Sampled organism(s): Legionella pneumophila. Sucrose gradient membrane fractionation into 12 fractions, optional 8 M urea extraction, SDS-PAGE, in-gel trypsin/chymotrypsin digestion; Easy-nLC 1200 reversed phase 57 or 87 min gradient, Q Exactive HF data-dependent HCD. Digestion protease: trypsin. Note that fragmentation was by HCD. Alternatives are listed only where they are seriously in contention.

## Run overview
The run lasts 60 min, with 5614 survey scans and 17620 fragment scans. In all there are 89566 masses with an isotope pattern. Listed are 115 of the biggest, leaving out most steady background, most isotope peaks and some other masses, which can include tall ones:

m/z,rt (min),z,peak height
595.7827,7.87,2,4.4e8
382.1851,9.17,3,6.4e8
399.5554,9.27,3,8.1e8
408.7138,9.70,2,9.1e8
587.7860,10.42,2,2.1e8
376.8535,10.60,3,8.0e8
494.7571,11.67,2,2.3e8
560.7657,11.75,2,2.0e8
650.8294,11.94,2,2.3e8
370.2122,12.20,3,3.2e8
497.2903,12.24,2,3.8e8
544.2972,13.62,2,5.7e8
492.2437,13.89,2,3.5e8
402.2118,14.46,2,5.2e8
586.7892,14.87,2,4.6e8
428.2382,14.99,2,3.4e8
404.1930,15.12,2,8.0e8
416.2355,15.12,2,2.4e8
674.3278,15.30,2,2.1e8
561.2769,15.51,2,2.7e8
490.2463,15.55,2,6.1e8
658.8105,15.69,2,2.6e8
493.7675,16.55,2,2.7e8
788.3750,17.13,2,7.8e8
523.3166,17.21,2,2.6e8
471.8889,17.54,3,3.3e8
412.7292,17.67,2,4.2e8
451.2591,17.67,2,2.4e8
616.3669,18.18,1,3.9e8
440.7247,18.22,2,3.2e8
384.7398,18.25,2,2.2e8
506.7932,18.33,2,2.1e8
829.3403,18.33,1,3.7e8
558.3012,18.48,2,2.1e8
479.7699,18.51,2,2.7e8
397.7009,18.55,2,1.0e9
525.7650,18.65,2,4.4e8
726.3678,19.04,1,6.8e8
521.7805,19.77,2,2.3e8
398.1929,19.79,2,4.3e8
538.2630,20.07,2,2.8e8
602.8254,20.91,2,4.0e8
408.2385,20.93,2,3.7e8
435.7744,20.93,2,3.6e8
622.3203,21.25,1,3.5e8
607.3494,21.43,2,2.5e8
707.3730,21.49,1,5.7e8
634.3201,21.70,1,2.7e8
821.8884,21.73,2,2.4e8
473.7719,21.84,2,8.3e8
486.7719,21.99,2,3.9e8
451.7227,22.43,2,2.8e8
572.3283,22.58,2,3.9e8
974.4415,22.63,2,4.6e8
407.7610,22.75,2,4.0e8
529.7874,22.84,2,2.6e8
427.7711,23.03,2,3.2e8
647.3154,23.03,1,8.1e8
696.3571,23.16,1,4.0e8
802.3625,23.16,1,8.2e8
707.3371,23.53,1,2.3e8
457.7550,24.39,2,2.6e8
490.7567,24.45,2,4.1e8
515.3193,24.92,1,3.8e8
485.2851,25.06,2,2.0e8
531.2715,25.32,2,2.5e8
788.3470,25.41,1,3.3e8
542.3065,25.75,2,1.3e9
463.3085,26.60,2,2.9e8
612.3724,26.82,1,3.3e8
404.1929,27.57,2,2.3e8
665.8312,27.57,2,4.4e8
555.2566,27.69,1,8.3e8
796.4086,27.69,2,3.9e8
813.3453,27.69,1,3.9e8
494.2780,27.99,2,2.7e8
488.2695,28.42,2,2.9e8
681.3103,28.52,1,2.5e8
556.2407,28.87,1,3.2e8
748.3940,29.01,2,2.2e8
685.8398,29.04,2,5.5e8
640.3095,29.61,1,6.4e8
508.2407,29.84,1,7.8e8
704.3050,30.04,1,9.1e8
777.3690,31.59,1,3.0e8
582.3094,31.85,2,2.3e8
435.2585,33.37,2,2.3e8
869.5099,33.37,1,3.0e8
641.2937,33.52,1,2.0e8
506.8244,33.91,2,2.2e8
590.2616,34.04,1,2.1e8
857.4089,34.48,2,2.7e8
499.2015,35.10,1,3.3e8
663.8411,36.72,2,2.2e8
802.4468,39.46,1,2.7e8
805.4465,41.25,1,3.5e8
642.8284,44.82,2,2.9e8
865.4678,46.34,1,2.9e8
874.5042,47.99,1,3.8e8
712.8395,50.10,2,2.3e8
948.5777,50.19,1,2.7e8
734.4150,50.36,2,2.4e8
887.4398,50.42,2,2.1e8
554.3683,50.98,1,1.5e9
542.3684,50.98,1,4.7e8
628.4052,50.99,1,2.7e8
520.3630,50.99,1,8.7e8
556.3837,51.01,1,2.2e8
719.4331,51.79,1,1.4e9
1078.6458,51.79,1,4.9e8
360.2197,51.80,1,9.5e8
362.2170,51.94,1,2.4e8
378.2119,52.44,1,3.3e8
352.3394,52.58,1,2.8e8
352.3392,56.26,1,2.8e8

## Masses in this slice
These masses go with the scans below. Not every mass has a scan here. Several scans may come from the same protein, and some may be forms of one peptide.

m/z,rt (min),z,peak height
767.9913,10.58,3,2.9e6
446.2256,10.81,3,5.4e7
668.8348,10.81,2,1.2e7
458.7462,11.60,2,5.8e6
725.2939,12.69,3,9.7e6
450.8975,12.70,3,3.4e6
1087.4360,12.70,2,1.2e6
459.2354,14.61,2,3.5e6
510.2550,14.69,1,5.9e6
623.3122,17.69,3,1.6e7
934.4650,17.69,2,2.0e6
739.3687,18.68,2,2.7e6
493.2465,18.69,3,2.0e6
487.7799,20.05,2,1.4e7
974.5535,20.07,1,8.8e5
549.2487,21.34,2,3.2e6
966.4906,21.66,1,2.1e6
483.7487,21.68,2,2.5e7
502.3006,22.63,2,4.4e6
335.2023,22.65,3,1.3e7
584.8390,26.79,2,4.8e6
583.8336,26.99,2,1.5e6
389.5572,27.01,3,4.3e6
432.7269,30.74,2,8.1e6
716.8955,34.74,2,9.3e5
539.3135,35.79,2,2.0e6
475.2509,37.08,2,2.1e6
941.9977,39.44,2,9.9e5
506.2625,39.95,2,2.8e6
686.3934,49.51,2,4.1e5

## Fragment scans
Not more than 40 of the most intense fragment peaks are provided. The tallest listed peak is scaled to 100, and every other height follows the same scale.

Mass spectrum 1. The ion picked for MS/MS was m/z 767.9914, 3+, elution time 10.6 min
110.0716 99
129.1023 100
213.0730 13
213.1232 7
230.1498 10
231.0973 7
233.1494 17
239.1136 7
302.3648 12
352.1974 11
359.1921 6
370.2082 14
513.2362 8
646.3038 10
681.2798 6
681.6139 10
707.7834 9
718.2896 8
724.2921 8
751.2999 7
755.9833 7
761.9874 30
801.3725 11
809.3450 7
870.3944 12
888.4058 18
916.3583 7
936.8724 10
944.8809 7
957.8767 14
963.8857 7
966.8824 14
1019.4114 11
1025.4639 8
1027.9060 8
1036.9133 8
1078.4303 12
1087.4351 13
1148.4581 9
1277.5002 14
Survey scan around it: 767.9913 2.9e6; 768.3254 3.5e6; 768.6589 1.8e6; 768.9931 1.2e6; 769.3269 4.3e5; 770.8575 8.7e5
Match: KTEATDEEDEEHSSENTHTL
Confidence in the match: 0.99
Interpreted peaks:
110.0716 99 imm H
129.1023 100 unassigned
213.0730 13 unassigned
213.1232 7 b2-NH3
230.1498 10 b2
231.0973 7 internal TE
233.1494 17 y2
239.1136 7 internal TH
302.3648 12 unassigned
352.1974 11 y3-H2O
359.1921 6 b3
370.2082 14 y3
513.2362 8 y9 2+
646.3038 10 b6
681.2798 6 unassigned
681.6139 10 unassigned
707.7834 9 b12 2+
718.2896 8 unassigned
724.2921 8 unassigned
751.2999 7 b13 2+
755.9833 7 unassigned
761.9874 30 parent-H2O 3+
801.3725 11 y7
809.3450 7 unassigned
870.3944 12 y8-H2O
888.4058 18 y8
916.3583 7 b16 2+
936.8724 10 y16 2+
944.8809 7 unassigned
957.8767 14 b17-H2O 2+
963.8857 7 y17-NH3 2+
966.8824 14 b17 2+
1019.4114 11 b9
1025.4639 8 y9
1027.9060 8 y18-H2O 2+
1036.9133 8 y18 2+
1078.4303 12 y19-H2O 2+
1087.4351 13 y19 2+
1148.4581 9 b10
1277.5002 14 b11

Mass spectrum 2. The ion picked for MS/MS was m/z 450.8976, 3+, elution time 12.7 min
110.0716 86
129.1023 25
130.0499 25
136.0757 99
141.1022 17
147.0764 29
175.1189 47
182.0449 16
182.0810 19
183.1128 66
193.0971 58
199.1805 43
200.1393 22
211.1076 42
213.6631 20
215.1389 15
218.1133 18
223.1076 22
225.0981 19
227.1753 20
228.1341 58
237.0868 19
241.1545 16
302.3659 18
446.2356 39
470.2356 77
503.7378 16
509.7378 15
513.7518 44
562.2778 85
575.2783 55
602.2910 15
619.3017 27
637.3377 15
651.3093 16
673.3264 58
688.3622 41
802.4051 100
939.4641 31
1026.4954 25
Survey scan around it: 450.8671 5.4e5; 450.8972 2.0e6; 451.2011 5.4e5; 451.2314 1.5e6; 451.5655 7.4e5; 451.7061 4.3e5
Match: INPSHNLEE(me)QR
Confidence in the match: 0.85
Next best: other - 0.15
Interpreted peaks:
110.0716 86 imm H
129.1023 25 unassigned
130.0499 25 unassigned
136.0757 99 unassigned
141.1022 17 unassigned
147.0764 29 unassigned
175.1189 47 y1
182.0449 16 unassigned
182.0810 19 unassigned
183.1128 66 unassigned
193.0971 58 unassigned
199.1805 43 unassigned
200.1393 22 a2
211.1076 42 b2-NH3
213.6631 20 unassigned
215.1389 15 unassigned
218.1133 18 unassigned
223.1076 22 unassigned
225.0981 19 internal SH
227.1753 20 unassigned
228.1341 58 b2
237.0868 19 unassigned
241.1545 16 unassigned
302.3659 18 unassigned
446.2356 39 y3
470.2356 77 y7 2+
503.7378 16 unassigned
509.7378 15 unassigned
513.7518 44 y8 2+
562.2778 85 y9 2+
575.2783 55 y4
602.2910 15 unassigned
619.3017 27 y10 2+
637.3377 15 unassigned
651.3093 16 unassigned
673.3264 58 unassigned
688.3622 41 y5
802.4051 100 y6
939.4641 31 y7
1026.4954 25 y8

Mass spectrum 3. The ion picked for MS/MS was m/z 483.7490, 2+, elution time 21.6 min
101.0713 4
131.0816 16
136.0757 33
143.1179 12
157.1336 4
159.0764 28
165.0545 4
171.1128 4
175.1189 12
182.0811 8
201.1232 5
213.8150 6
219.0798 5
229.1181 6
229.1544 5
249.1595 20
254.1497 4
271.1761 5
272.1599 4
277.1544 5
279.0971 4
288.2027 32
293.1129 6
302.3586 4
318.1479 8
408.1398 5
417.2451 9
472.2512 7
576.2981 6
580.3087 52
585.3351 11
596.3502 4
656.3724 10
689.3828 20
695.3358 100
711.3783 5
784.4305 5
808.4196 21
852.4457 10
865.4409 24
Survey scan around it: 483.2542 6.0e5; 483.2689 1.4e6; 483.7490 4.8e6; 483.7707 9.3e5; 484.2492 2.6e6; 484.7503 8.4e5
Match: TGIDYEIR
Confidence in the match: 0.99
Interpreted peaks:
101.0713 4 unassigned
131.0816 16 a2
136.0757 33 imm Y
143.1179 12 internal GI-CO
157.1336 4 unassigned
159.0764 28 b2
165.0545 4 unassigned
171.1128 4 internal GI
175.1189 12 y1
182.0811 8 unassigned
201.1232 5 internal ID-CO
213.8150 6 unassigned
219.0798 5 unassigned
229.1181 6 internal ID
229.1544 5 unassigned
249.1595 20 unassigned
254.1497 4 b3-H2O
271.1761 5 y2-NH3
272.1599 4 b3
277.1544 5 unassigned
279.0971 4 internal DY
288.2027 32 y2
293.1129 6 internal YE
302.3586 4 unassigned
318.1479 8 unassigned
408.1398 5 internal DYE
417.2451 9 y3
472.2512 7 unassigned
576.2981 6 unassigned
580.3087 52 y4
585.3351 11 unassigned
596.3502 4 unassigned
656.3724 10 unassigned
689.3828 20 unassigned
695.3358 100 y5
711.3783 5 unassigned
784.4305 5 unassigned
808.4196 21 y6
852.4457 10 unassigned
865.4409 24 y7

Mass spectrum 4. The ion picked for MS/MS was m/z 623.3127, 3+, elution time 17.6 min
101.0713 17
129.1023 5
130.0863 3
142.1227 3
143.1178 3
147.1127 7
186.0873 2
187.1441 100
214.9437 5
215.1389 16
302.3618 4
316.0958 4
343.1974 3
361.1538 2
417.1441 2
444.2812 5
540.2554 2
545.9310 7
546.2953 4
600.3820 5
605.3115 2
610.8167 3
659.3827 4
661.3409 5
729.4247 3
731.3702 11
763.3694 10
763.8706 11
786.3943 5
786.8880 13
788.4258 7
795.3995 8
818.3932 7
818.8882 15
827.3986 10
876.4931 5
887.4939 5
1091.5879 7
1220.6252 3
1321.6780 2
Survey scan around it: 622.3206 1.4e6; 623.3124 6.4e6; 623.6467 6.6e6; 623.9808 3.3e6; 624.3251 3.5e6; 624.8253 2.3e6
Match: TIQGM(ox)TESQFERPTVK
Confidence in the match: 0.99
Interpreted peaks:
101.0713 17 imm Q
129.1023 5 y1-H2O
130.0863 3 y1-NH3
142.1227 3 unassigned
143.1178 3 unassigned
147.1127 7 y1
186.0873 2 internal QG
187.1441 100 a2
214.9437 5 unassigned
215.1389 16 b2
302.3618 4 unassigned
316.0958 4 unassigned
343.1974 3 b3
361.1538 2 unassigned
417.1441 2 unassigned
444.2812 5 y4
540.2554 2 unassigned
545.9310 7 unassigned
546.2953 4 y9 2+
600.3820 5 y5
605.3115 2 unassigned
610.8167 3 y10 2+
659.3827 4 unassigned
661.3409 5 y11 2+
729.4247 3 y6
731.3702 11 y13-CH4SO 2+
763.3694 10 y13 2+
763.8706 11 y13 2+ M+1
786.3943 5 unassigned
786.8880 13 unassigned
788.4258 7 unassigned
795.3995 8 y14-CH4SO 2+
818.3932 7 y14-H2O 2+
818.8882 15 y14-NH3 2+
827.3986 10 y14 2+
876.4931 5 y7
887.4939 5 unassigned
1091.5879 7 y9
1220.6252 3 y10
1321.6780 2 y11

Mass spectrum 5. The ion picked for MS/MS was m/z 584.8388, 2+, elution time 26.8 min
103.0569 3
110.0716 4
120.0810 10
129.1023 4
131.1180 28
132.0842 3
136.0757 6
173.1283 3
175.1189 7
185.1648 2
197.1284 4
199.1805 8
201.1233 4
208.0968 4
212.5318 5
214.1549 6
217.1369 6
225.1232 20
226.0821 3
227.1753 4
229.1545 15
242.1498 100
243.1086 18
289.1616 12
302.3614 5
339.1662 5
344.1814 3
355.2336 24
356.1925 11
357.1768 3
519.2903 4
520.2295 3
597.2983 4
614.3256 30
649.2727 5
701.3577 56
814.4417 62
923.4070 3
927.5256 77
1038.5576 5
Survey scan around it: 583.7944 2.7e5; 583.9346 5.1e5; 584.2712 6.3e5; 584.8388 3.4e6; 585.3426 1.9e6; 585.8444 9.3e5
Match: LQIISPVENR
Confidence in the match: 0.99
Interpreted peaks:
103.0569 3 unassigned
110.0716 4 unassigned
120.0810 10 unassigned
129.1023 4 unassigned
131.1180 28 unassigned
132.0842 3 unassigned
136.0757 6 unassigned
173.1283 3 internal IS-CO
175.1189 7 y1
185.1648 2 unassigned
197.1284 4 internal PV
199.1805 8 internal II-CO
201.1233 4 internal IS
208.0968 4 unassigned
212.5318 5 unassigned
214.1549 6 a2
217.1369 6 unassigned
225.1232 20 b2-NH3
226.0821 3 unassigned
227.1753 4 internal II
229.1545 15 unassigned
242.1498 100 b2
243.1086 18 unassigned
289.1616 12 y2
302.3614 5 unassigned
339.1662 5 unassigned
344.1814 3 unassigned
355.2336 24 b3
356.1925 11 unassigned
357.1768 3 unassigned
519.2903 4 y9-H2O 2+
520.2295 3 unassigned
597.2983 4 y5-NH3
614.3256 30 y5
649.2727 5 unassigned
701.3577 56 y6
814.4417 62 y7
923.4070 3 unassigned
927.5256 77 y8
1038.5576 5 y9-NH3

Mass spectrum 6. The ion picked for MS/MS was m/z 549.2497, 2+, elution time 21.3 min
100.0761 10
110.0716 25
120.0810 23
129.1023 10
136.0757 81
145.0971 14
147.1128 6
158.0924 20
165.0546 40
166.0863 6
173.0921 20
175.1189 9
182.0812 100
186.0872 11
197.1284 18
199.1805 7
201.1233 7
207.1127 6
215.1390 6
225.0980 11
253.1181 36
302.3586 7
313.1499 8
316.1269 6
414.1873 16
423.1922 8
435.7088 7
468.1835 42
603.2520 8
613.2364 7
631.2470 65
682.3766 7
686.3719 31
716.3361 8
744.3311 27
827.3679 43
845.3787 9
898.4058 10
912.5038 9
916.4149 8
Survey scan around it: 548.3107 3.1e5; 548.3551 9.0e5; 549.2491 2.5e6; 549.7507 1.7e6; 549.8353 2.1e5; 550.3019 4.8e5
Match: HSNEYLTAY
Confidence in the match: 0.99
Interpreted peaks:
100.0761 10 unassigned
110.0716 25 imm H
120.0810 23 unassigned
129.1023 10 unassigned
136.0757 81 imm Y
145.0971 14 internal TA-CO
147.1128 6 unassigned
158.0924 20 unassigned
165.0546 40 unassigned
166.0863 6 unassigned
173.0921 20 internal TA
175.1189 9 unassigned
182.0812 100 y1
186.0872 11 unassigned
197.1284 18 internal LT-H2O
199.1805 7 unassigned
201.1233 7 unassigned
207.1127 6 unassigned
215.1390 6 internal LT
225.0980 11 b2
253.1181 36 y2
302.3586 7 unassigned
313.1499 8 unassigned
316.1269 6 b5 2+
414.1873 16 b7-H2O 2+
423.1922 8 b7 2+
435.7088 7 unassigned
468.1835 42 b4
603.2520 8 a5
613.2364 7 b5-H2O
631.2470 65 b5
682.3766 7 unassigned
686.3719 31 unassigned
716.3361 8 a6
744.3311 27 b6
827.3679 43 b7-H2O
845.3787 9 b7
898.4058 10 b8-H2O
912.5038 9 unassigned
916.4149 8 b8

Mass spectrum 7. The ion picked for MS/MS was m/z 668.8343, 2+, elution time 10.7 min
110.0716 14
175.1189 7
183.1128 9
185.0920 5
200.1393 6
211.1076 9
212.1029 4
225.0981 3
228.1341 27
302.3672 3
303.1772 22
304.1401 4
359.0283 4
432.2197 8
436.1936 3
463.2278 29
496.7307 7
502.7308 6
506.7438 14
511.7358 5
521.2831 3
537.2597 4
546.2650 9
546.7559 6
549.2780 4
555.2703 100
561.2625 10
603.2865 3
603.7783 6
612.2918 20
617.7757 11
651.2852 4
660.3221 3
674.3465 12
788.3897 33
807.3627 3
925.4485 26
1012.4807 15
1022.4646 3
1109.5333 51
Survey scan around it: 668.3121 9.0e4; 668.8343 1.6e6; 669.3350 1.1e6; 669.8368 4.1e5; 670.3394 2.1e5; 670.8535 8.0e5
Compared with scan 2, the neutral mass is about 14.02 Da lighter. Shared peaks include that scan's b2 and y1. Shifted by that mass: scan 2's y3 to 432.2197, y4 to 561.2625, y5 to 674.3465, y6 to 788.3897, y7 to 925.4485.
Match: INPSHNLEEQR
Confidence in the match: 0.99
Interpreted peaks:
110.0716 14 imm H
175.1189 7 y1
183.1128 9 unassigned
185.0920 5 internal PS
200.1393 6 a2
211.1076 9 b2-NH3
212.1029 4 internal NP
225.0981 3 internal SH
228.1341 27 b2
302.3672 3 unassigned
303.1772 22 y2
304.1401 4 unassigned
359.0283 4 unassigned
432.2197 8 y3
436.1936 3 internal NPSH
463.2278 29 y7 2+
496.7307 7 unassigned
502.7308 6 unassigned
506.7438 14 y8 2+
511.7358 5 unassigned
521.2831 3 a5
537.2597 4 unassigned
546.2650 9 y9-H2O 2+
546.7559 6 y9-NH3 2+
549.2780 4 b5
555.2703 100 y9 2+
561.2625 10 y4
603.2865 3 y10-H2O 2+
603.7783 6 y10-NH3 2+
612.2918 20 y10 2+
617.7757 11 unassigned
651.2852 4 unassigned
660.3221 3 parent-NH3 2+
674.3465 12 y5
788.3897 33 y6
807.3627 3 unassigned
925.4485 26 y7
1012.4807 15 y8
1022.4646 3 unassigned
1109.5333 51 y9

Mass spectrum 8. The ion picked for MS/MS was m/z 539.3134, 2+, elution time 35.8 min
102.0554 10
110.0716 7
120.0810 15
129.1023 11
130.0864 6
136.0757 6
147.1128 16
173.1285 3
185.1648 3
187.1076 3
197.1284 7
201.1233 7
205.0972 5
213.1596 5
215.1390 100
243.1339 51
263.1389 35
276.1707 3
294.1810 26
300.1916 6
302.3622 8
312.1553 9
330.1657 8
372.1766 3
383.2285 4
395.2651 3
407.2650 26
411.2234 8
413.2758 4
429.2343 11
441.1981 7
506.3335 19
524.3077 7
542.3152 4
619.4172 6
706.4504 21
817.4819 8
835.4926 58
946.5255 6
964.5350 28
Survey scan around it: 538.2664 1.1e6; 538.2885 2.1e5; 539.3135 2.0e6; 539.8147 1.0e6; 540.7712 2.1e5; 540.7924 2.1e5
Match: LEESIVLFK
Confidence in the match: 0.99
Interpreted peaks:
102.0554 10 imm E
110.0716 7 unassigned
120.0810 15 imm F
129.1023 11 y1-H2O
130.0864 6 y1-NH3
136.0757 6 unassigned
147.1128 16 y1
173.1285 3 internal SI-CO
185.1648 3 internal IV-CO
187.1076 3 unassigned
197.1284 7 unassigned
201.1233 7 internal SI
205.0972 5 unassigned
213.1596 5 internal IV
215.1390 100 a2
243.1339 51 b2
263.1389 35 unassigned
276.1707 3 y2-H2O
294.1810 26 y2
300.1916 6 internal SIV
302.3622 8 unassigned
312.1553 9 internal ESI-H2O
330.1657 8 internal ESI
372.1766 3 b3
383.2285 4 unassigned
395.2651 3 unassigned
407.2650 26 y3
411.2234 8 unassigned
413.2758 4 internal SIVL
429.2343 11 internal ESIV
441.1981 7 b4-H2O
506.3335 19 y4
524.3077 7 unassigned
542.3152 4 unassigned
619.4172 6 y5
706.4504 21 y6
817.4819 8 y7-H2O
835.4926 58 y7
946.5255 6 y8-H2O
964.5350 28 y8

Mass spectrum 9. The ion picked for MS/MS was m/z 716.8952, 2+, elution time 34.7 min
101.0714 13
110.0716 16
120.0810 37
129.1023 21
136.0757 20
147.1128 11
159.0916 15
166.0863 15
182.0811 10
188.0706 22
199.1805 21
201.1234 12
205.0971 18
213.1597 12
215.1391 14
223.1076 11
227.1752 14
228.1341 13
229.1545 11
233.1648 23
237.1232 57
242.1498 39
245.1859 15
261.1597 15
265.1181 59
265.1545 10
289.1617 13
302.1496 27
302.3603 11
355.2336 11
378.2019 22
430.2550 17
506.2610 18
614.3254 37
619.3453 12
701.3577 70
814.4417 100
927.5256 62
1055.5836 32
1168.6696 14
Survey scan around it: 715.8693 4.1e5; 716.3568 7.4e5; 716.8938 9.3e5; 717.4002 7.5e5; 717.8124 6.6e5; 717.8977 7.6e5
Relative to scan 5, the neutral mass is about 264.11 Da heavier. Shared peaks include that scan's y2, y5, y6, y7 and y8. Shifted by that mass: that scan's b2 to 506.2610 (b4 here), b3 to 619.3453 (b5 here).
Match: TYLQIISPVENR
Confidence in the match: 0.99
Interpreted peaks:
101.0714 13 imm Q
110.0716 16 unassigned
120.0810 37 unassigned
129.1023 21 unassigned
136.0757 20 imm Y
147.1128 11 unassigned
159.0916 15 unassigned
166.0863 15 unassigned
182.0811 10 unassigned
188.0706 22 unassigned
199.1805 21 internal II-CO
201.1234 12 internal IS
205.0971 18 unassigned
213.1597 12 unassigned
215.1391 14 unassigned
223.1076 11 unassigned
227.1752 14 internal II
228.1341 13 unassigned
229.1545 11 unassigned
233.1648 23 unassigned
237.1232 57 a2
242.1498 39 internal LQ
245.1859 15 unassigned
261.1597 15 unassigned
265.1181 59 b2
265.1545 10 unassigned
289.1617 13 y2
302.1496 27 unassigned
302.3603 11 unassigned
355.2336 11 internal LQI
378.2019 22 b3
430.2550 17 unassigned
506.2610 18 b4
614.3254 37 y5
619.3453 12 b5
701.3577 70 y6
814.4417 100 y7
927.5256 62 y8
1055.5836 32 y9
1168.6696 14 y10

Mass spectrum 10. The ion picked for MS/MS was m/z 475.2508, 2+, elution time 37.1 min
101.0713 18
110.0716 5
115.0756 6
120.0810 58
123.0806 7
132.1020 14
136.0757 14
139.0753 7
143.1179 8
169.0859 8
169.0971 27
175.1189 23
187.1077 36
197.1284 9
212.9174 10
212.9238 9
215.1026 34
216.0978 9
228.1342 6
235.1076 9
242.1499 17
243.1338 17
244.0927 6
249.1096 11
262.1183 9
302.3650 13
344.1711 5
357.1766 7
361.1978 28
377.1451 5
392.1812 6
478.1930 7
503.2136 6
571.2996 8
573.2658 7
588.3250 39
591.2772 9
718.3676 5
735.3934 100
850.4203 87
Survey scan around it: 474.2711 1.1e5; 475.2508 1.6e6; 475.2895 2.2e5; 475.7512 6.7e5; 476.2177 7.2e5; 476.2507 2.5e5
Match: VDFNLWR
Confidence in the match: 0.99
Interpreted peaks:
101.0713 18 unassigned
110.0716 5 unassigned
115.0756 6 unassigned
120.0810 58 imm F
123.0806 7 unassigned
132.1020 14 unassigned
136.0757 14 unassigned
139.0753 7 unassigned
143.1179 8 unassigned
169.0859 8 unassigned
169.0971 27 unassigned
175.1189 23 y1
187.1077 36 a2
197.1284 9 unassigned
212.9174 10 unassigned
212.9238 9 unassigned
215.1026 34 b2
216.0978 9 unassigned
228.1342 6 internal NL
235.1076 9 unassigned
242.1499 17 unassigned
243.1338 17 unassigned
244.0927 6 unassigned
249.1096 11 unassigned
262.1183 9 internal FN
302.3650 13 unassigned
344.1711 5 y2-NH3
357.1766 7 unassigned
361.1978 28 y2
377.1451 5 internal DFN
392.1812 6 unassigned
478.1930 7 unassigned
503.2136 6 unassigned
571.2996 8 y4-NH3
573.2658 7 unassigned
588.3250 39 y4
591.2772 9 unassigned
718.3676 5 y5-NH3
735.3934 100 y5
850.4203 87 y6

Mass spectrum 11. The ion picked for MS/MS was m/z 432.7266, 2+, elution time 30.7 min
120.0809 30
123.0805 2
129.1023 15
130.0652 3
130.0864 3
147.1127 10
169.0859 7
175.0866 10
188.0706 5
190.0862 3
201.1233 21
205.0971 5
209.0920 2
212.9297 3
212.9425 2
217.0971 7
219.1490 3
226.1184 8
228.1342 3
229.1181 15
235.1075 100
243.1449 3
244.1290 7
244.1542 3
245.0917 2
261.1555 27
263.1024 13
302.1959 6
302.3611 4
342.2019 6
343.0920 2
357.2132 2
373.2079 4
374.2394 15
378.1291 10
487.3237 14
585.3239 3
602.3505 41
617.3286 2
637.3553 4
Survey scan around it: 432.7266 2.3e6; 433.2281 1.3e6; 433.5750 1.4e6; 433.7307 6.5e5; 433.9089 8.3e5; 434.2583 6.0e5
Match: DFDLLNK
Confidence in the match: 0.99
Interpreted peaks:
120.0809 30 imm F
123.0805 2 unassigned
129.1023 15 y1-H2O
130.0652 3 unassigned
130.0864 3 y1-NH3
147.1127 10 y1
169.0859 7 unassigned
175.0866 10 unassigned
188.0706 5 unassigned
190.0862 3 unassigned
201.1233 21 internal DL-CO
205.0971 5 unassigned
209.0920 2 unassigned
212.9297 3 unassigned
212.9425 2 unassigned
217.0971 7 unassigned
219.1490 3 unassigned
226.1184 8 unassigned
228.1342 3 internal LN
229.1181 15 internal DL
235.1075 100 a2
243.1449 3 y2-H2O
244.1290 7 y2-NH3
244.1542 3 unassigned
245.0917 2 b2-H2O
261.1555 27 y2
263.1024 13 b2
302.1959 6 unassigned
302.3611 4 unassigned
342.2019 6 internal DLL
343.0920 2 unassigned
357.2132 2 y3-NH3
373.2079 4 unassigned
374.2394 15 y3
378.1291 10 b3
487.3237 14 y4
585.3239 3 y5-NH3
602.3505 41 y5
617.3286 2 unassigned
637.3553 4 unassigned

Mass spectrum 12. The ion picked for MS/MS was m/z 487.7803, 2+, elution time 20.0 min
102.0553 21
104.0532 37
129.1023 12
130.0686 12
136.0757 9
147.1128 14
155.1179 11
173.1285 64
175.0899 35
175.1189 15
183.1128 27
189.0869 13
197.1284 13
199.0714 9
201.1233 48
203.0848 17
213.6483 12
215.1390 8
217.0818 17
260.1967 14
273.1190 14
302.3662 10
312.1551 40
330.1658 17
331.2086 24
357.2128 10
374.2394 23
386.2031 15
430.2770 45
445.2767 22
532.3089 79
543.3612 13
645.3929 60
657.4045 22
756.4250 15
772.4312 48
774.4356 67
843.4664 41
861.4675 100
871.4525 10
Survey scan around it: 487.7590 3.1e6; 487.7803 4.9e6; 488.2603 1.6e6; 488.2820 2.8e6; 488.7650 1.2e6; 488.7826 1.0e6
Match: LSELSANLK
Confidence in the match: 0.99
Interpreted peaks:
102.0553 21 imm E
104.0532 37 unassigned
129.1023 12 y1-H2O
130.0686 12 unassigned
136.0757 9 unassigned
147.1128 14 y1
155.1179 11 unassigned
173.1285 64 a2
175.0899 35 unassigned
175.1189 15 unassigned
183.1128 27 b2-H2O
189.0869 13 internal SE-CO
197.1284 13 unassigned
199.0714 9 internal SE-H2O
201.1233 48 b2
203.0848 17 unassigned
213.6483 12 unassigned
215.1390 8 unassigned
217.0818 17 internal SE
260.1967 14 y2
273.1190 14 internal SAN
302.3662 10 unassigned
312.1551 40 b3-H2O
330.1658 17 b3
331.2086 24 unassigned
357.2128 10 y3-NH3
374.2394 23 y3
386.2031 15 internal LSAN
430.2770 45 unassigned
445.2767 22 y4
532.3089 79 y5
543.3612 13 unassigned
645.3929 60 y6
657.4045 22 unassigned
756.4250 15 y7-H2O
772.4312 48 unassigned
774.4356 67 y7
843.4664 41 unassigned
861.4675 100 y8
871.4525 10 unassigned

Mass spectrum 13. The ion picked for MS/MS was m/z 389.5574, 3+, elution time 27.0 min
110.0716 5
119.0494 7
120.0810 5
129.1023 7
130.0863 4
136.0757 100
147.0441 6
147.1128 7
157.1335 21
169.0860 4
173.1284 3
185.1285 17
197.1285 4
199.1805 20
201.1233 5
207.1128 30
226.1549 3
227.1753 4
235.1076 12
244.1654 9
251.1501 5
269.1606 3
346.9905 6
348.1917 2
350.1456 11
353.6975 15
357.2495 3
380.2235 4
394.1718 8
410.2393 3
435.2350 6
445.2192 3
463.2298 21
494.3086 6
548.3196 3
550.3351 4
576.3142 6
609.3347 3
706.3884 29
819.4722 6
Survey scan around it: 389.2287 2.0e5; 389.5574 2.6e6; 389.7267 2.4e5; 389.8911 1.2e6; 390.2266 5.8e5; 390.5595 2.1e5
Match: YAILPDHLPK
Confidence in the match: 0.99
Interpreted peaks:
110.0716 5 imm H
119.0494 7 unassigned
120.0810 5 unassigned
129.1023 7 y1-H2O
130.0863 4 y1-NH3
136.0757 100 imm Y
147.0441 6 unassigned
147.1128 7 y1
157.1335 21 internal AI-CO
169.0860 4 unassigned
173.1284 3 unassigned
185.1285 17 internal AI
197.1285 4 unassigned
199.1805 20 internal IL-CO
201.1233 5 unassigned
207.1128 30 a2
226.1549 3 y2-H2O
227.1753 4 internal IL
235.1076 12 b2
244.1654 9 y2
251.1501 5 internal HL
269.1606 3 unassigned
346.9905 6 unassigned
348.1917 2 b3
350.1456 11 internal PDH
353.6975 15 y6 2+
357.2495 3 y3
380.2235 4 unassigned
394.1718 8 unassigned
410.2393 3 y7 2+
435.2350 6 unassigned
445.2192 3 unassigned
463.2298 21 internal LPDH
494.3086 6 y4
548.3196 3 unassigned
550.3351 4 unassigned
576.3142 6 unassigned
609.3347 3 y5
706.3884 29 y6
819.4722 6 y7

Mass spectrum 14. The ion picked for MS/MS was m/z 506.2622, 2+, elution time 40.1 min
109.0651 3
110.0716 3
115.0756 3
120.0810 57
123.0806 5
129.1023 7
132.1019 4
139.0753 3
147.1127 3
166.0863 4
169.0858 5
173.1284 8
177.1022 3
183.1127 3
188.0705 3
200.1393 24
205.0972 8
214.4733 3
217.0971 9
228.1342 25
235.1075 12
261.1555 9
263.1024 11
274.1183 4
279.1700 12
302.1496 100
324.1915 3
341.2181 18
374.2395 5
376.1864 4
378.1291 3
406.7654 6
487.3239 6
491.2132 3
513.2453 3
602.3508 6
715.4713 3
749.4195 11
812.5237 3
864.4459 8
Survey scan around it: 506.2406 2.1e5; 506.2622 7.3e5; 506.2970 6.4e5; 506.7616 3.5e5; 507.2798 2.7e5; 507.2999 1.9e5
Compared with scan 11, this peptide measures about 147.07 Da heavier. Recurring here: that scan's y1, y2, y3, y4 and y5.
Match: FDFDLLNK
Confidence in the match: 0.99
Interpreted peaks:
109.0651 3 unassigned
110.0716 3 unassigned
115.0756 3 unassigned
120.0810 57 imm F
123.0806 5 unassigned
129.1023 7 y1-H2O
132.1019 4 unassigned
139.0753 3 unassigned
147.1127 3 y1
166.0863 4 unassigned
169.0858 5 unassigned
173.1284 8 unassigned
177.1022 3 unassigned
183.1127 3 unassigned
188.0705 3 unassigned
200.1393 24 unassigned
205.0972 8 unassigned
214.4733 3 unassigned
217.0971 9 unassigned
228.1342 25 unassigned
235.1075 12 a2
261.1555 9 y2
263.1024 11 b2
274.1183 4 unassigned
279.1700 12 unassigned
302.1496 100 unassigned
324.1915 3 unassigned
341.2181 18 internal LLN
374.2395 5 y3
376.1864 4 internal FDL
378.1291 3 internal DFD
406.7654 6 unassigned
487.3239 6 y4
491.2132 3 internal DFDL
513.2453 3 unassigned
602.3508 6 y5
715.4713 3 unassigned
749.4195 11 y6
812.5237 3 unassigned
864.4459 8 y7

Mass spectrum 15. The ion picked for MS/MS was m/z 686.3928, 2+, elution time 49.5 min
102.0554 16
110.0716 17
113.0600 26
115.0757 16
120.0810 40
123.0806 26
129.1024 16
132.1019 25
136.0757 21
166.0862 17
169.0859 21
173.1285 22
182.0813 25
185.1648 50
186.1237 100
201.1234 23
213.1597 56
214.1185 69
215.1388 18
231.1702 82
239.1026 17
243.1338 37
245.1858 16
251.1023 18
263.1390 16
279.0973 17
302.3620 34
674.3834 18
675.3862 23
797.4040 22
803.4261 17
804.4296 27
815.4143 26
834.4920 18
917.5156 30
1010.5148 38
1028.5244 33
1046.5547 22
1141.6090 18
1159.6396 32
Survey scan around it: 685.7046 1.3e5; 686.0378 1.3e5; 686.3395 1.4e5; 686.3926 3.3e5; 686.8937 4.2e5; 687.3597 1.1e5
Match: NVIDKLEESIVL
Confidence in the match: 0.65
Next best: other - 0.35
Interpreted peaks:
102.0554 16 imm E
110.0716 17 unassigned
113.0600 26 unassigned
115.0757 16 unassigned
120.0810 40 unassigned
123.0806 26 unassigned
129.1024 16 unassigned
132.1019 25 y1
136.0757 21 unassigned
166.0862 17 unassigned
169.0859 21 unassigned
173.1285 22 unassigned
182.0813 25 unassigned
185.1648 50 unassigned
186.1237 100 a2
201.1234 23 unassigned
213.1597 56 y2-H2O
214.1185 69 b2
215.1388 18 unassigned
231.1702 82 y2
239.1026 17 unassigned
243.1338 37 unassigned
245.1858 16 unassigned
251.1023 18 unassigned
263.1390 16 unassigned
279.0973 17 unassigned
302.3620 34 unassigned
674.3834 18 unassigned
675.3862 23 unassigned
797.4040 22 unassigned
803.4261 17 unassigned
804.4296 27 unassigned
815.4143 26 unassigned
834.4920 18 unassigned
917.5156 30 unassigned
1010.5148 38 b9-H2O
1028.5244 33 b9
1046.5547 22 unassigned
1141.6090 18 b10
1159.6396 32 unassigned

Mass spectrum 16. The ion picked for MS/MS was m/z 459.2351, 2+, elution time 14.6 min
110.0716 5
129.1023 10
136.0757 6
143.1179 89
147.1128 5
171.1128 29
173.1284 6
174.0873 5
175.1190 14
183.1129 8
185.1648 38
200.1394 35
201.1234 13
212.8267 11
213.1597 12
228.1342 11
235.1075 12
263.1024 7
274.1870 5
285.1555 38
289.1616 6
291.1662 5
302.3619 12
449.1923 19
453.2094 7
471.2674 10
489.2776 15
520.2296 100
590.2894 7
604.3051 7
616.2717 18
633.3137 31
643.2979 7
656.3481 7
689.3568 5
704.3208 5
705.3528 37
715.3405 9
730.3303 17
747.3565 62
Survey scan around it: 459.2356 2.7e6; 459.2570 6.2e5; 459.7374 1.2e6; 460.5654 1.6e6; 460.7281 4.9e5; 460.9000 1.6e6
Match: GINIAC(cam)NR
Confidence in the match: 0.99
Interpreted peaks:
110.0716 5 unassigned
129.1023 10 unassigned
136.0757 6 unassigned
143.1179 89 a2
147.1128 5 unassigned
171.1128 29 b2
173.1284 6 unassigned
174.0873 5 unassigned
175.1190 14 y1
183.1129 8 unassigned
185.1648 38 unassigned
200.1394 35 internal IN-CO
201.1234 13 unassigned
212.8267 11 unassigned
213.1597 12 unassigned
228.1342 11 internal IN
235.1075 12 unassigned
263.1024 7 unassigned
274.1870 5 unassigned
285.1555 38 b3
289.1616 6 y2
291.1662 5 unassigned
302.3619 12 unassigned
449.1923 19 y3
453.2094 7 unassigned
471.2674 10 unassigned
489.2776 15 unassigned
520.2296 100 y4
590.2894 7 unassigned
604.3051 7 unassigned
616.2717 18 unassigned
633.3137 31 y5
643.2979 7 unassigned
656.3481 7 unassigned
689.3568 5 unassigned
704.3208 5 unassigned
705.3528 37 unassigned
715.3405 9 unassigned
730.3303 17 y6-NH3
747.3565 62 y6

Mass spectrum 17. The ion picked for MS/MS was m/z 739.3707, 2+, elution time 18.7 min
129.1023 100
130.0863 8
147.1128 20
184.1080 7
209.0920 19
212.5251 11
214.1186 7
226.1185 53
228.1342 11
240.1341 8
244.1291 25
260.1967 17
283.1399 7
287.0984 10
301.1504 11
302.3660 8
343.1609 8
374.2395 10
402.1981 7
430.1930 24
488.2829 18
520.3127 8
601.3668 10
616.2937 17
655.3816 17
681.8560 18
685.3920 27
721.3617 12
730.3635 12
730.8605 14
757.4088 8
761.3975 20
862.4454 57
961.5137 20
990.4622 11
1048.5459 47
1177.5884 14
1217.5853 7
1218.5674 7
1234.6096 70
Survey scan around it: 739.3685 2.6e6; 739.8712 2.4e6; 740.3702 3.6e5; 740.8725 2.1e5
Match: DKGESVTC(cam)LNNLK
Confidence in the match: 0.99
Interpreted peaks:
129.1023 100 y1-H2O
130.0863 8 y1-NH3
147.1128 20 y1
184.1080 7 unassigned
209.0920 19 unassigned
212.5251 11 unassigned
214.1186 7 unassigned
226.1185 53 b2-H2O
228.1342 11 internal LN
240.1341 8 unassigned
244.1291 25 b2
260.1967 17 y2
283.1399 7 b3-H2O
287.0984 10 unassigned
301.1504 11 b3
302.3660 8 unassigned
343.1609 8 unassigned
374.2395 10 y3
402.1981 7 a4
430.1930 24 b4
488.2829 18 y4
520.3127 8 unassigned
601.3668 10 y5
616.2937 17 b6
655.3816 17 unassigned
681.8560 18 y12 2+
685.3920 27 unassigned
721.3617 12 unassigned
730.3635 12 parent-H2O 2+
730.8605 14 parent-NH3 2+
757.4088 8 unassigned
761.3975 20 y6
862.4454 57 y7
961.5137 20 y8
990.4622 11 b9
1048.5459 47 y9
1177.5884 14 y10
1217.5853 7 y11-NH3
1218.5674 7 unassigned
1234.6096 70 y11

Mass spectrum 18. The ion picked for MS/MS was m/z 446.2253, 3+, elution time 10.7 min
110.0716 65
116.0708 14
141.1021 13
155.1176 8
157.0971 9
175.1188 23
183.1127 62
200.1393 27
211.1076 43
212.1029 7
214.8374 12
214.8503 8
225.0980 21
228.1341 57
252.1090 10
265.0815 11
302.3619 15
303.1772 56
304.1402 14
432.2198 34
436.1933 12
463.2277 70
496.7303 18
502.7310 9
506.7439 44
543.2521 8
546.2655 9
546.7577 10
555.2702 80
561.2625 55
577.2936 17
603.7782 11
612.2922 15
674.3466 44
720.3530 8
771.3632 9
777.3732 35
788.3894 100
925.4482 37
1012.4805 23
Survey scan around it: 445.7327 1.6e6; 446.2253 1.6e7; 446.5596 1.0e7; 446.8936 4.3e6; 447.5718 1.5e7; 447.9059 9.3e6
The same neutral mass as scan 7, in a different charge state and at about the same time. The peaks in common include that scan's y5, y6, y7, y7 2+, y8, y8 2+, y9 2+ and y10 2+.
Match: INPSHNLEEQR
Confidence in the match: 0.99
Interpreted peaks:
110.0716 65 imm H
116.0708 14 unassigned
141.1021 13 unassigned
155.1176 8 unassigned
157.0971 9 unassigned
175.1188 23 y1
183.1127 62 unassigned
200.1393 27 a2
211.1076 43 b2-NH3
212.1029 7 internal NP
214.8374 12 unassigned
214.8503 8 unassigned
225.0980 21 internal SH
228.1341 57 b2
252.1090 10 internal HN
265.0815 11 unassigned
302.3619 15 unassigned
303.1772 56 y2
304.1402 14 unassigned
432.2198 34 y3
436.1933 12 internal NPSH
463.2277 70 y7 2+
496.7303 18 unassigned
502.7310 9 unassigned
506.7439 44 y8 2+
543.2521 8 y4-H2O
546.2655 9 y9-H2O 2+
546.7577 10 y9-NH3 2+
555.2702 80 y9 2+
561.2625 55 y4
577.2936 17 unassigned
603.7782 11 y10-NH3 2+
612.2922 15 y10 2+
674.3466 44 y5
720.3530 8 unassigned
771.3632 9 y6-NH3
777.3732 35 unassigned
788.3894 100 y6
925.4482 37 y7
1012.4805 23 y8

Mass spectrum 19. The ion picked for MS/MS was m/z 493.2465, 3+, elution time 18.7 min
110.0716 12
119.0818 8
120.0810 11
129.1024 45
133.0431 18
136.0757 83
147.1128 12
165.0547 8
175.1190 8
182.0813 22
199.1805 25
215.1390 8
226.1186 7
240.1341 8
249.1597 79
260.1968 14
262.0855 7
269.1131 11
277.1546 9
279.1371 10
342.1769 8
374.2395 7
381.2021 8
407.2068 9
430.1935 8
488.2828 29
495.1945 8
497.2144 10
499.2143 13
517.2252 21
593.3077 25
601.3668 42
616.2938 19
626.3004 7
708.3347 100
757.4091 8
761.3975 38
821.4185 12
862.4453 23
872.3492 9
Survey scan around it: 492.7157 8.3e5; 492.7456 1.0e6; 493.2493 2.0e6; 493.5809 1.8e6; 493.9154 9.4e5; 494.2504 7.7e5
The same neutral mass as scan 17, at another charge and at about the same time. Shared peaks include that scan's b6, y1, y2, y3, y4, y5, y6 and y7.
Match: DKGESVTC(cam)LNNLK
Confidence in the match: 0.90
Interpreted peaks:
110.0716 12 unassigned
119.0818 8 unassigned
120.0810 11 unassigned
129.1024 45 y1-H2O
133.0431 18 imm C(cam)
136.0757 83 unassigned
147.1128 12 y1
165.0547 8 unassigned
175.1190 8 unassigned
182.0813 22 unassigned
199.1805 25 unassigned
215.1390 8 unassigned
226.1186 7 b2-H2O
240.1341 8 unassigned
249.1597 79 unassigned
260.1968 14 y2
262.0855 7 unassigned
269.1131 11 unassigned
277.1546 9 unassigned
279.1371 10 unassigned
342.1769 8 internal LNN
374.2395 7 y3
381.2021 8 y6 2+
407.2068 9 unassigned
430.1935 8 b4
488.2828 29 y4
495.1945 8 unassigned
497.2144 10 unassigned
499.2143 13 b5-H2O
517.2252 21 b5
593.3077 25 unassigned
601.3668 42 y5
616.2938 19 b6
626.3004 7 unassigned
708.3347 100 unassigned
757.4091 8 unassigned
761.3975 38 y6
821.4185 12 unassigned
862.4453 23 y7
872.3492 9 unassigned

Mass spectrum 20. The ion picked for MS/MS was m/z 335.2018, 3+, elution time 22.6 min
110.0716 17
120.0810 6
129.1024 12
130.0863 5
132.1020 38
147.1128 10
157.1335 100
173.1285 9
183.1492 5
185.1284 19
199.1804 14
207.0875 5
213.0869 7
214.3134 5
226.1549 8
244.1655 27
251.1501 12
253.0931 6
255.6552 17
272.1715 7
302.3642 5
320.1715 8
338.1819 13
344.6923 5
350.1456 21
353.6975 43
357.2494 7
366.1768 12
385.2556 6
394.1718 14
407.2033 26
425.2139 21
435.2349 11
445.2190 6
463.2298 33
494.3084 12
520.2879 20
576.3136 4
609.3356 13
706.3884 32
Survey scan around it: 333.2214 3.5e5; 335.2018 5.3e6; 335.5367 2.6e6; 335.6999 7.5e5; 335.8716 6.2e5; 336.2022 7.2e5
Against scan 13, the neutral mass is about 163.07 Da lighter. The peaks in common include scan 13's y1, y2, y3, y4, y5, y6 and y6 2+. Shifted by that mass: that scan's b3 to 185.1284 (b2 here).
Match: AILPDHLPK
Confidence in the match: 0.99
Interpreted peaks:
110.0716 17 imm H
120.0810 6 unassigned
129.1024 12 y1-H2O
130.0863 5 y1-NH3
132.1020 38 unassigned
147.1128 10 y1
157.1335 100 a2
173.1285 9 unassigned
183.1492 5 unassigned
185.1284 19 b2
199.1804 14 unassigned
207.0875 5 unassigned
213.0869 7 internal PD
214.3134 5 unassigned
226.1549 8 y2-H2O
244.1655 27 y2
251.1501 12 internal HL
253.0931 6 internal DH
255.6552 17 unassigned
272.1715 7 unassigned
302.3642 5 unassigned
320.1715 8 unassigned
338.1819 13 unassigned
344.6923 5 y6-H2O 2+
350.1456 21 internal PDH
353.6975 43 y6 2+
357.2494 7 y3
366.1768 12 internal DHL
385.2556 6 unassigned
394.1718 14 unassigned
407.2033 26 unassigned
425.2139 21 unassigned
435.2349 11 unassigned
445.2190 6 unassigned
463.2298 33 internal LPDH
494.3084 12 y4
520.2879 20 unassigned
576.3136 4 unassigned
609.3356 13 y5
706.3884 32 y6

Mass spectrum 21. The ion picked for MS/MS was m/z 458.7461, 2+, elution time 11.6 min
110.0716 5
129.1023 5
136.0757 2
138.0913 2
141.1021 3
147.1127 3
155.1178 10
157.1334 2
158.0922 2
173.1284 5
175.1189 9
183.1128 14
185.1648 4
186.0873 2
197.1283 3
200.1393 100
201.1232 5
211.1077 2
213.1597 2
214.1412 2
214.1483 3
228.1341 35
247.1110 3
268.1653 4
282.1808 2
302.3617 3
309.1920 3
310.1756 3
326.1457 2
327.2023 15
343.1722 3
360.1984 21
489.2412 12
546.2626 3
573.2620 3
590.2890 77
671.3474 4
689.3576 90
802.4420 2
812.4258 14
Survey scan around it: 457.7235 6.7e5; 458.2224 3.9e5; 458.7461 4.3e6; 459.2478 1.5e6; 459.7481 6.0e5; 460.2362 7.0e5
Match: NLVTEGQR
Confidence in the match: 0.99
Interpreted peaks:
110.0716 5 unassigned
129.1023 5 unassigned
136.0757 2 unassigned
138.0913 2 unassigned
141.1021 3 unassigned
147.1127 3 unassigned
155.1178 10 unassigned
157.1334 2 unassigned
158.0922 2 y1-NH3
173.1284 5 internal VT-CO
175.1189 9 y1
183.1128 14 internal VT-H2O
185.1648 4 internal LV-CO
186.0873 2 internal GQ
197.1283 3 unassigned
200.1393 100 a2
201.1232 5 internal VT
211.1077 2 b2-NH3
213.1597 2 internal LV
214.1412 2 unassigned
214.1483 3 unassigned
228.1341 35 b2
247.1110 3 unassigned
268.1653 4 unassigned
282.1808 2 unassigned
302.3617 3 unassigned
309.1920 3 b3-H2O
310.1756 3 b3-NH3
326.1457 2 unassigned
327.2023 15 b3
343.1722 3 y3-NH3
360.1984 21 y3
489.2412 12 y4
546.2626 3 unassigned
573.2620 3 y5-NH3
590.2890 77 y5
671.3474 4 y6-H2O
689.3576 90 y6
802.4420 2 y7
812.4258 14 unassigned

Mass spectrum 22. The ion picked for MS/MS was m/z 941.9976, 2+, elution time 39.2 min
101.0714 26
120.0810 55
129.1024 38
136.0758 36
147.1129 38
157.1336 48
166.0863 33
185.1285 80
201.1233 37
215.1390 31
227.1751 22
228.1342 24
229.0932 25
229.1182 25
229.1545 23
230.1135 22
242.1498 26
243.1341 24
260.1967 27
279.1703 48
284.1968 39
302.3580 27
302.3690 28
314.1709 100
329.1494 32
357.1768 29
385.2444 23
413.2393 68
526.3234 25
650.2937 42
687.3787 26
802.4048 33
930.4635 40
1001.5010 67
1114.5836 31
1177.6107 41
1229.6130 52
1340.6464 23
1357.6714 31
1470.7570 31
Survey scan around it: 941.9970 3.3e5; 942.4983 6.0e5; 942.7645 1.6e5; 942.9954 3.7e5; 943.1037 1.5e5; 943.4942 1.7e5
Match: ALQ(deam)VLQDLAQDNQNAIK
Confidence in the match: 0.99
Interpreted peaks:
101.0714 26 imm Q
120.0810 55 unassigned
129.1024 38 y1-H2O
136.0758 36 unassigned
147.1129 38 y1
157.1336 48 a2
166.0863 33 unassigned
185.1285 80 b2
201.1233 37 internal Q(deam)V-CO
215.1390 31 internal LQ(deam)-CO
227.1751 22 unassigned
228.1342 24 unassigned
229.0932 25 unassigned
229.1182 25 internal Q(deam)V
229.1545 23 unassigned
230.1135 22 unassigned
242.1498 26 internal LQ
243.1341 24 internal LQ(deam)
260.1967 27 y2
279.1703 48 unassigned
284.1968 39 unassigned
302.3580 27 unassigned
302.3690 28 unassigned
314.1709 100 b3
329.1494 32 unassigned
357.1768 29 internal LQD
385.2444 23 a4
413.2393 68 b4
526.3234 25 b5
650.2937 42 unassigned
687.3787 26 y6
802.4048 33 y7
930.4635 40 y8
1001.5010 67 y9
1114.5836 31 y10
1177.6107 41 unassigned
1229.6130 52 y11
1340.6464 23 y12-NH3
1357.6714 31 y12
1470.7570 31 y13

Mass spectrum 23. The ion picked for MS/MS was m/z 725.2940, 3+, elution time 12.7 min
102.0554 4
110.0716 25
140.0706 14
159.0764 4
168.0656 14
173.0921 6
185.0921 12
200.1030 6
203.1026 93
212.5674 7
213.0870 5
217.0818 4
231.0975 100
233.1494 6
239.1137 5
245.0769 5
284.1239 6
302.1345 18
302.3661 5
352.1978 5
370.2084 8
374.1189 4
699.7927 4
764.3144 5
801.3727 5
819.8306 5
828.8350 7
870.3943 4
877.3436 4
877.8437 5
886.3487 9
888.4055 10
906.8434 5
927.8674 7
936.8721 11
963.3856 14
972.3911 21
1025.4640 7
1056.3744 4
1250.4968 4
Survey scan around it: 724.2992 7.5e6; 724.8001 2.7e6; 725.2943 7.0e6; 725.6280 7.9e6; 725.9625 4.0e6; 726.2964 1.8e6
Compared with scan 1, the neutral mass is about 128.09 Da lighter. Shared peaks include that scan's y2, y3, y7, y8, y9 and y16 2+. Moved by the same mass: that scan's b3 to 231.0975 (b2 here).
Match: TEATDEEDEEHSSENTHTL
Confidence in the match: 0.99
Interpreted peaks:
102.0554 4 imm E
110.0716 25 imm H
140.0706 14 unassigned
159.0764 4 unassigned
168.0656 14 unassigned
173.0921 6 internal AT
185.0921 12 unassigned
200.1030 6 unassigned
203.1026 93 a2
212.5674 7 unassigned
213.0870 5 b2-H2O
217.0818 4 internal TD
231.0975 100 b2
233.1494 6 y2
239.1137 5 internal TH
245.0769 5 internal DE
284.1239 6 b3-H2O
302.1345 18 b3
302.3661 5 unassigned
352.1978 5 y3-H2O
370.2084 8 y3
374.1189 4 internal DEE
699.7927 4 y12 2+
764.3144 5 y13 2+
801.3727 5 y7
819.8306 5 y14-H2O 2+
828.8350 7 y14 2+
870.3943 4 y8-H2O
877.3436 4 y15-H2O 2+
877.8437 5 y15-H2O 2+ M+1
886.3487 9 y15 2+
888.4055 10 y8
906.8434 5 unassigned
927.8674 7 y16-H2O 2+
936.8721 11 y16 2+
963.3856 14 y17-H2O 2+
972.3911 21 y17 2+
1025.4640 7 y9
1056.3744 4 unassigned
1250.4968 4 unassigned

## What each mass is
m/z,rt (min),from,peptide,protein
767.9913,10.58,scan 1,KTEATDEEDEEHSSENTHTL,Lpg2874 family Dot/Icm T4SS effector (A0A2S6EUH9)
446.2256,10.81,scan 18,INPSHNLEEQR,Lpg2874 family Dot/Icm T4SS effector (A0A2S6EUH9)
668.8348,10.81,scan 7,INPSHNLEEQR,Lpg2874 family Dot/Icm T4SS effector (A0A2S6EUH9)
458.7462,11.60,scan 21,NLVTEGQR,nlpD
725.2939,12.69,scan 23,TEATDEEDEEHSSENTHTL,Lpg2874 family Dot/Icm T4SS effector (A0A2S6EUH9)
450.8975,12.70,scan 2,INPSHNLEE(me)QR,Lpg2874 family Dot/Icm T4SS effector (A0A2S6EUH9)
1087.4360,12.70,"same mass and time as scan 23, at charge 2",TEATDEEDEEHSSENTHTL,Lpg2874 family Dot/Icm T4SS effector (A0A2S6EUH9)
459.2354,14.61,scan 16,GINIAC(cam)NR,nlpD
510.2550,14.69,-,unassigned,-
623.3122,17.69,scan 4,TIQGM(ox)TESQFERPTVK,Lpg2874 family Dot/Icm T4SS effector (A0A2S6EUH9)
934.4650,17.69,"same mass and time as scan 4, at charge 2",TIQGM(ox)TESQFERPTVK,Lpg2874 family Dot/Icm T4SS effector (A0A2S6EUH9)
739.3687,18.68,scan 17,DKGESVTC(cam)LNNLK,Lpg2874 family Dot/Icm T4SS effector (A0A2S6EUH9)
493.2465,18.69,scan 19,DKGESVTC(cam)LNNLK,Lpg2874 family Dot/Icm T4SS effector (A0A2S6EUH9)
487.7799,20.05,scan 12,LSELSANLK,Lpg2874 family Dot/Icm T4SS effector (A0A2S6EUH9)
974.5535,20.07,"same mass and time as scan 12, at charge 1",LSELSANLK,Lpg2874 family Dot/Icm T4SS effector (A0A2S6EUH9)
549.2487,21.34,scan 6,HSNEYLTAY,nlpD
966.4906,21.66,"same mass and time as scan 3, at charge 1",TGIDYEIR,Lpg2874 family Dot/Icm T4SS effector (A0A2S6EUH9)
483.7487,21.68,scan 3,TGIDYEIR,Lpg2874 family Dot/Icm T4SS effector (A0A2S6EUH9)
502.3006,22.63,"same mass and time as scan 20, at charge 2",AILPDHLPK,MFS transporter (A0AAN5SZS1)
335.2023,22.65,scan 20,AILPDHLPK,MFS transporter (A0AAN5SZS1)
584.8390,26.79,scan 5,LQIISPVENR,MFS transporter (A0AAN5SZS1)
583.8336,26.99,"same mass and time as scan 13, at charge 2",YAILPDHLPK,MFS transporter (A0AAN5SZS1)
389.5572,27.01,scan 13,YAILPDHLPK,MFS transporter (A0AAN5SZS1)
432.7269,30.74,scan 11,DFDLLNK,Lpg2874 family Dot/Icm T4SS effector (A0A2S6EUH9)
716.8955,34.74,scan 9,TYLQIISPVENR,MFS transporter (A0AAN5SZS1)
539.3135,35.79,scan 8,LEESIVLFK,Lpg2874 family Dot/Icm T4SS effector (A0A2S6EUH9)
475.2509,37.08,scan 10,VDFNLWR,MFS transporter (A0AAN5SZS1)
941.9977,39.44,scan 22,ALQ(deam)VLQDLAQDNQNAIK,Lpg2874 family Dot/Icm T4SS effector (A0A2S6EUH9)
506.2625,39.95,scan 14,FDFDLLNK,Lpg2874 family Dot/Icm T4SS effector (A0A2S6EUH9)
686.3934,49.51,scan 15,NVIDKLEESIVL (uncertain),"Lpg2874 family Dot/Icm T4SS effector (A0A2S6EUH9), if the peptide is right"

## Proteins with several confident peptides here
- Scans 1, 2, 3, 4, 7, 8, 11, 12, 14, 17, 18, 19, 22 and 23: 11 peptides of Lpg2874 family Dot/Icm T4SS effector (C3928_15220, A0A2S6EUH9). These scans cover residues 16-24, 47-55, 90-102, 115-122, 149-156, 174-184, 187-203, 244-259 and 275-294 of its 294 residues. Scan 15 may belong here too.
- Scans 5, 9, 10, 13 and 20: 5 peptides of MFS transporter (JBJ86_02380, A0AAN5SZS1). These scans cover residues 130-139, 208-214 and 359-370 of its 435 residues.
- Scans 6, 16 and 21: 3 peptides of Novel lipoprotein homolog (nlpD, Q9S4T2). These scans cover residues 149-156, 186-194 and 200-207 of its 247 residues.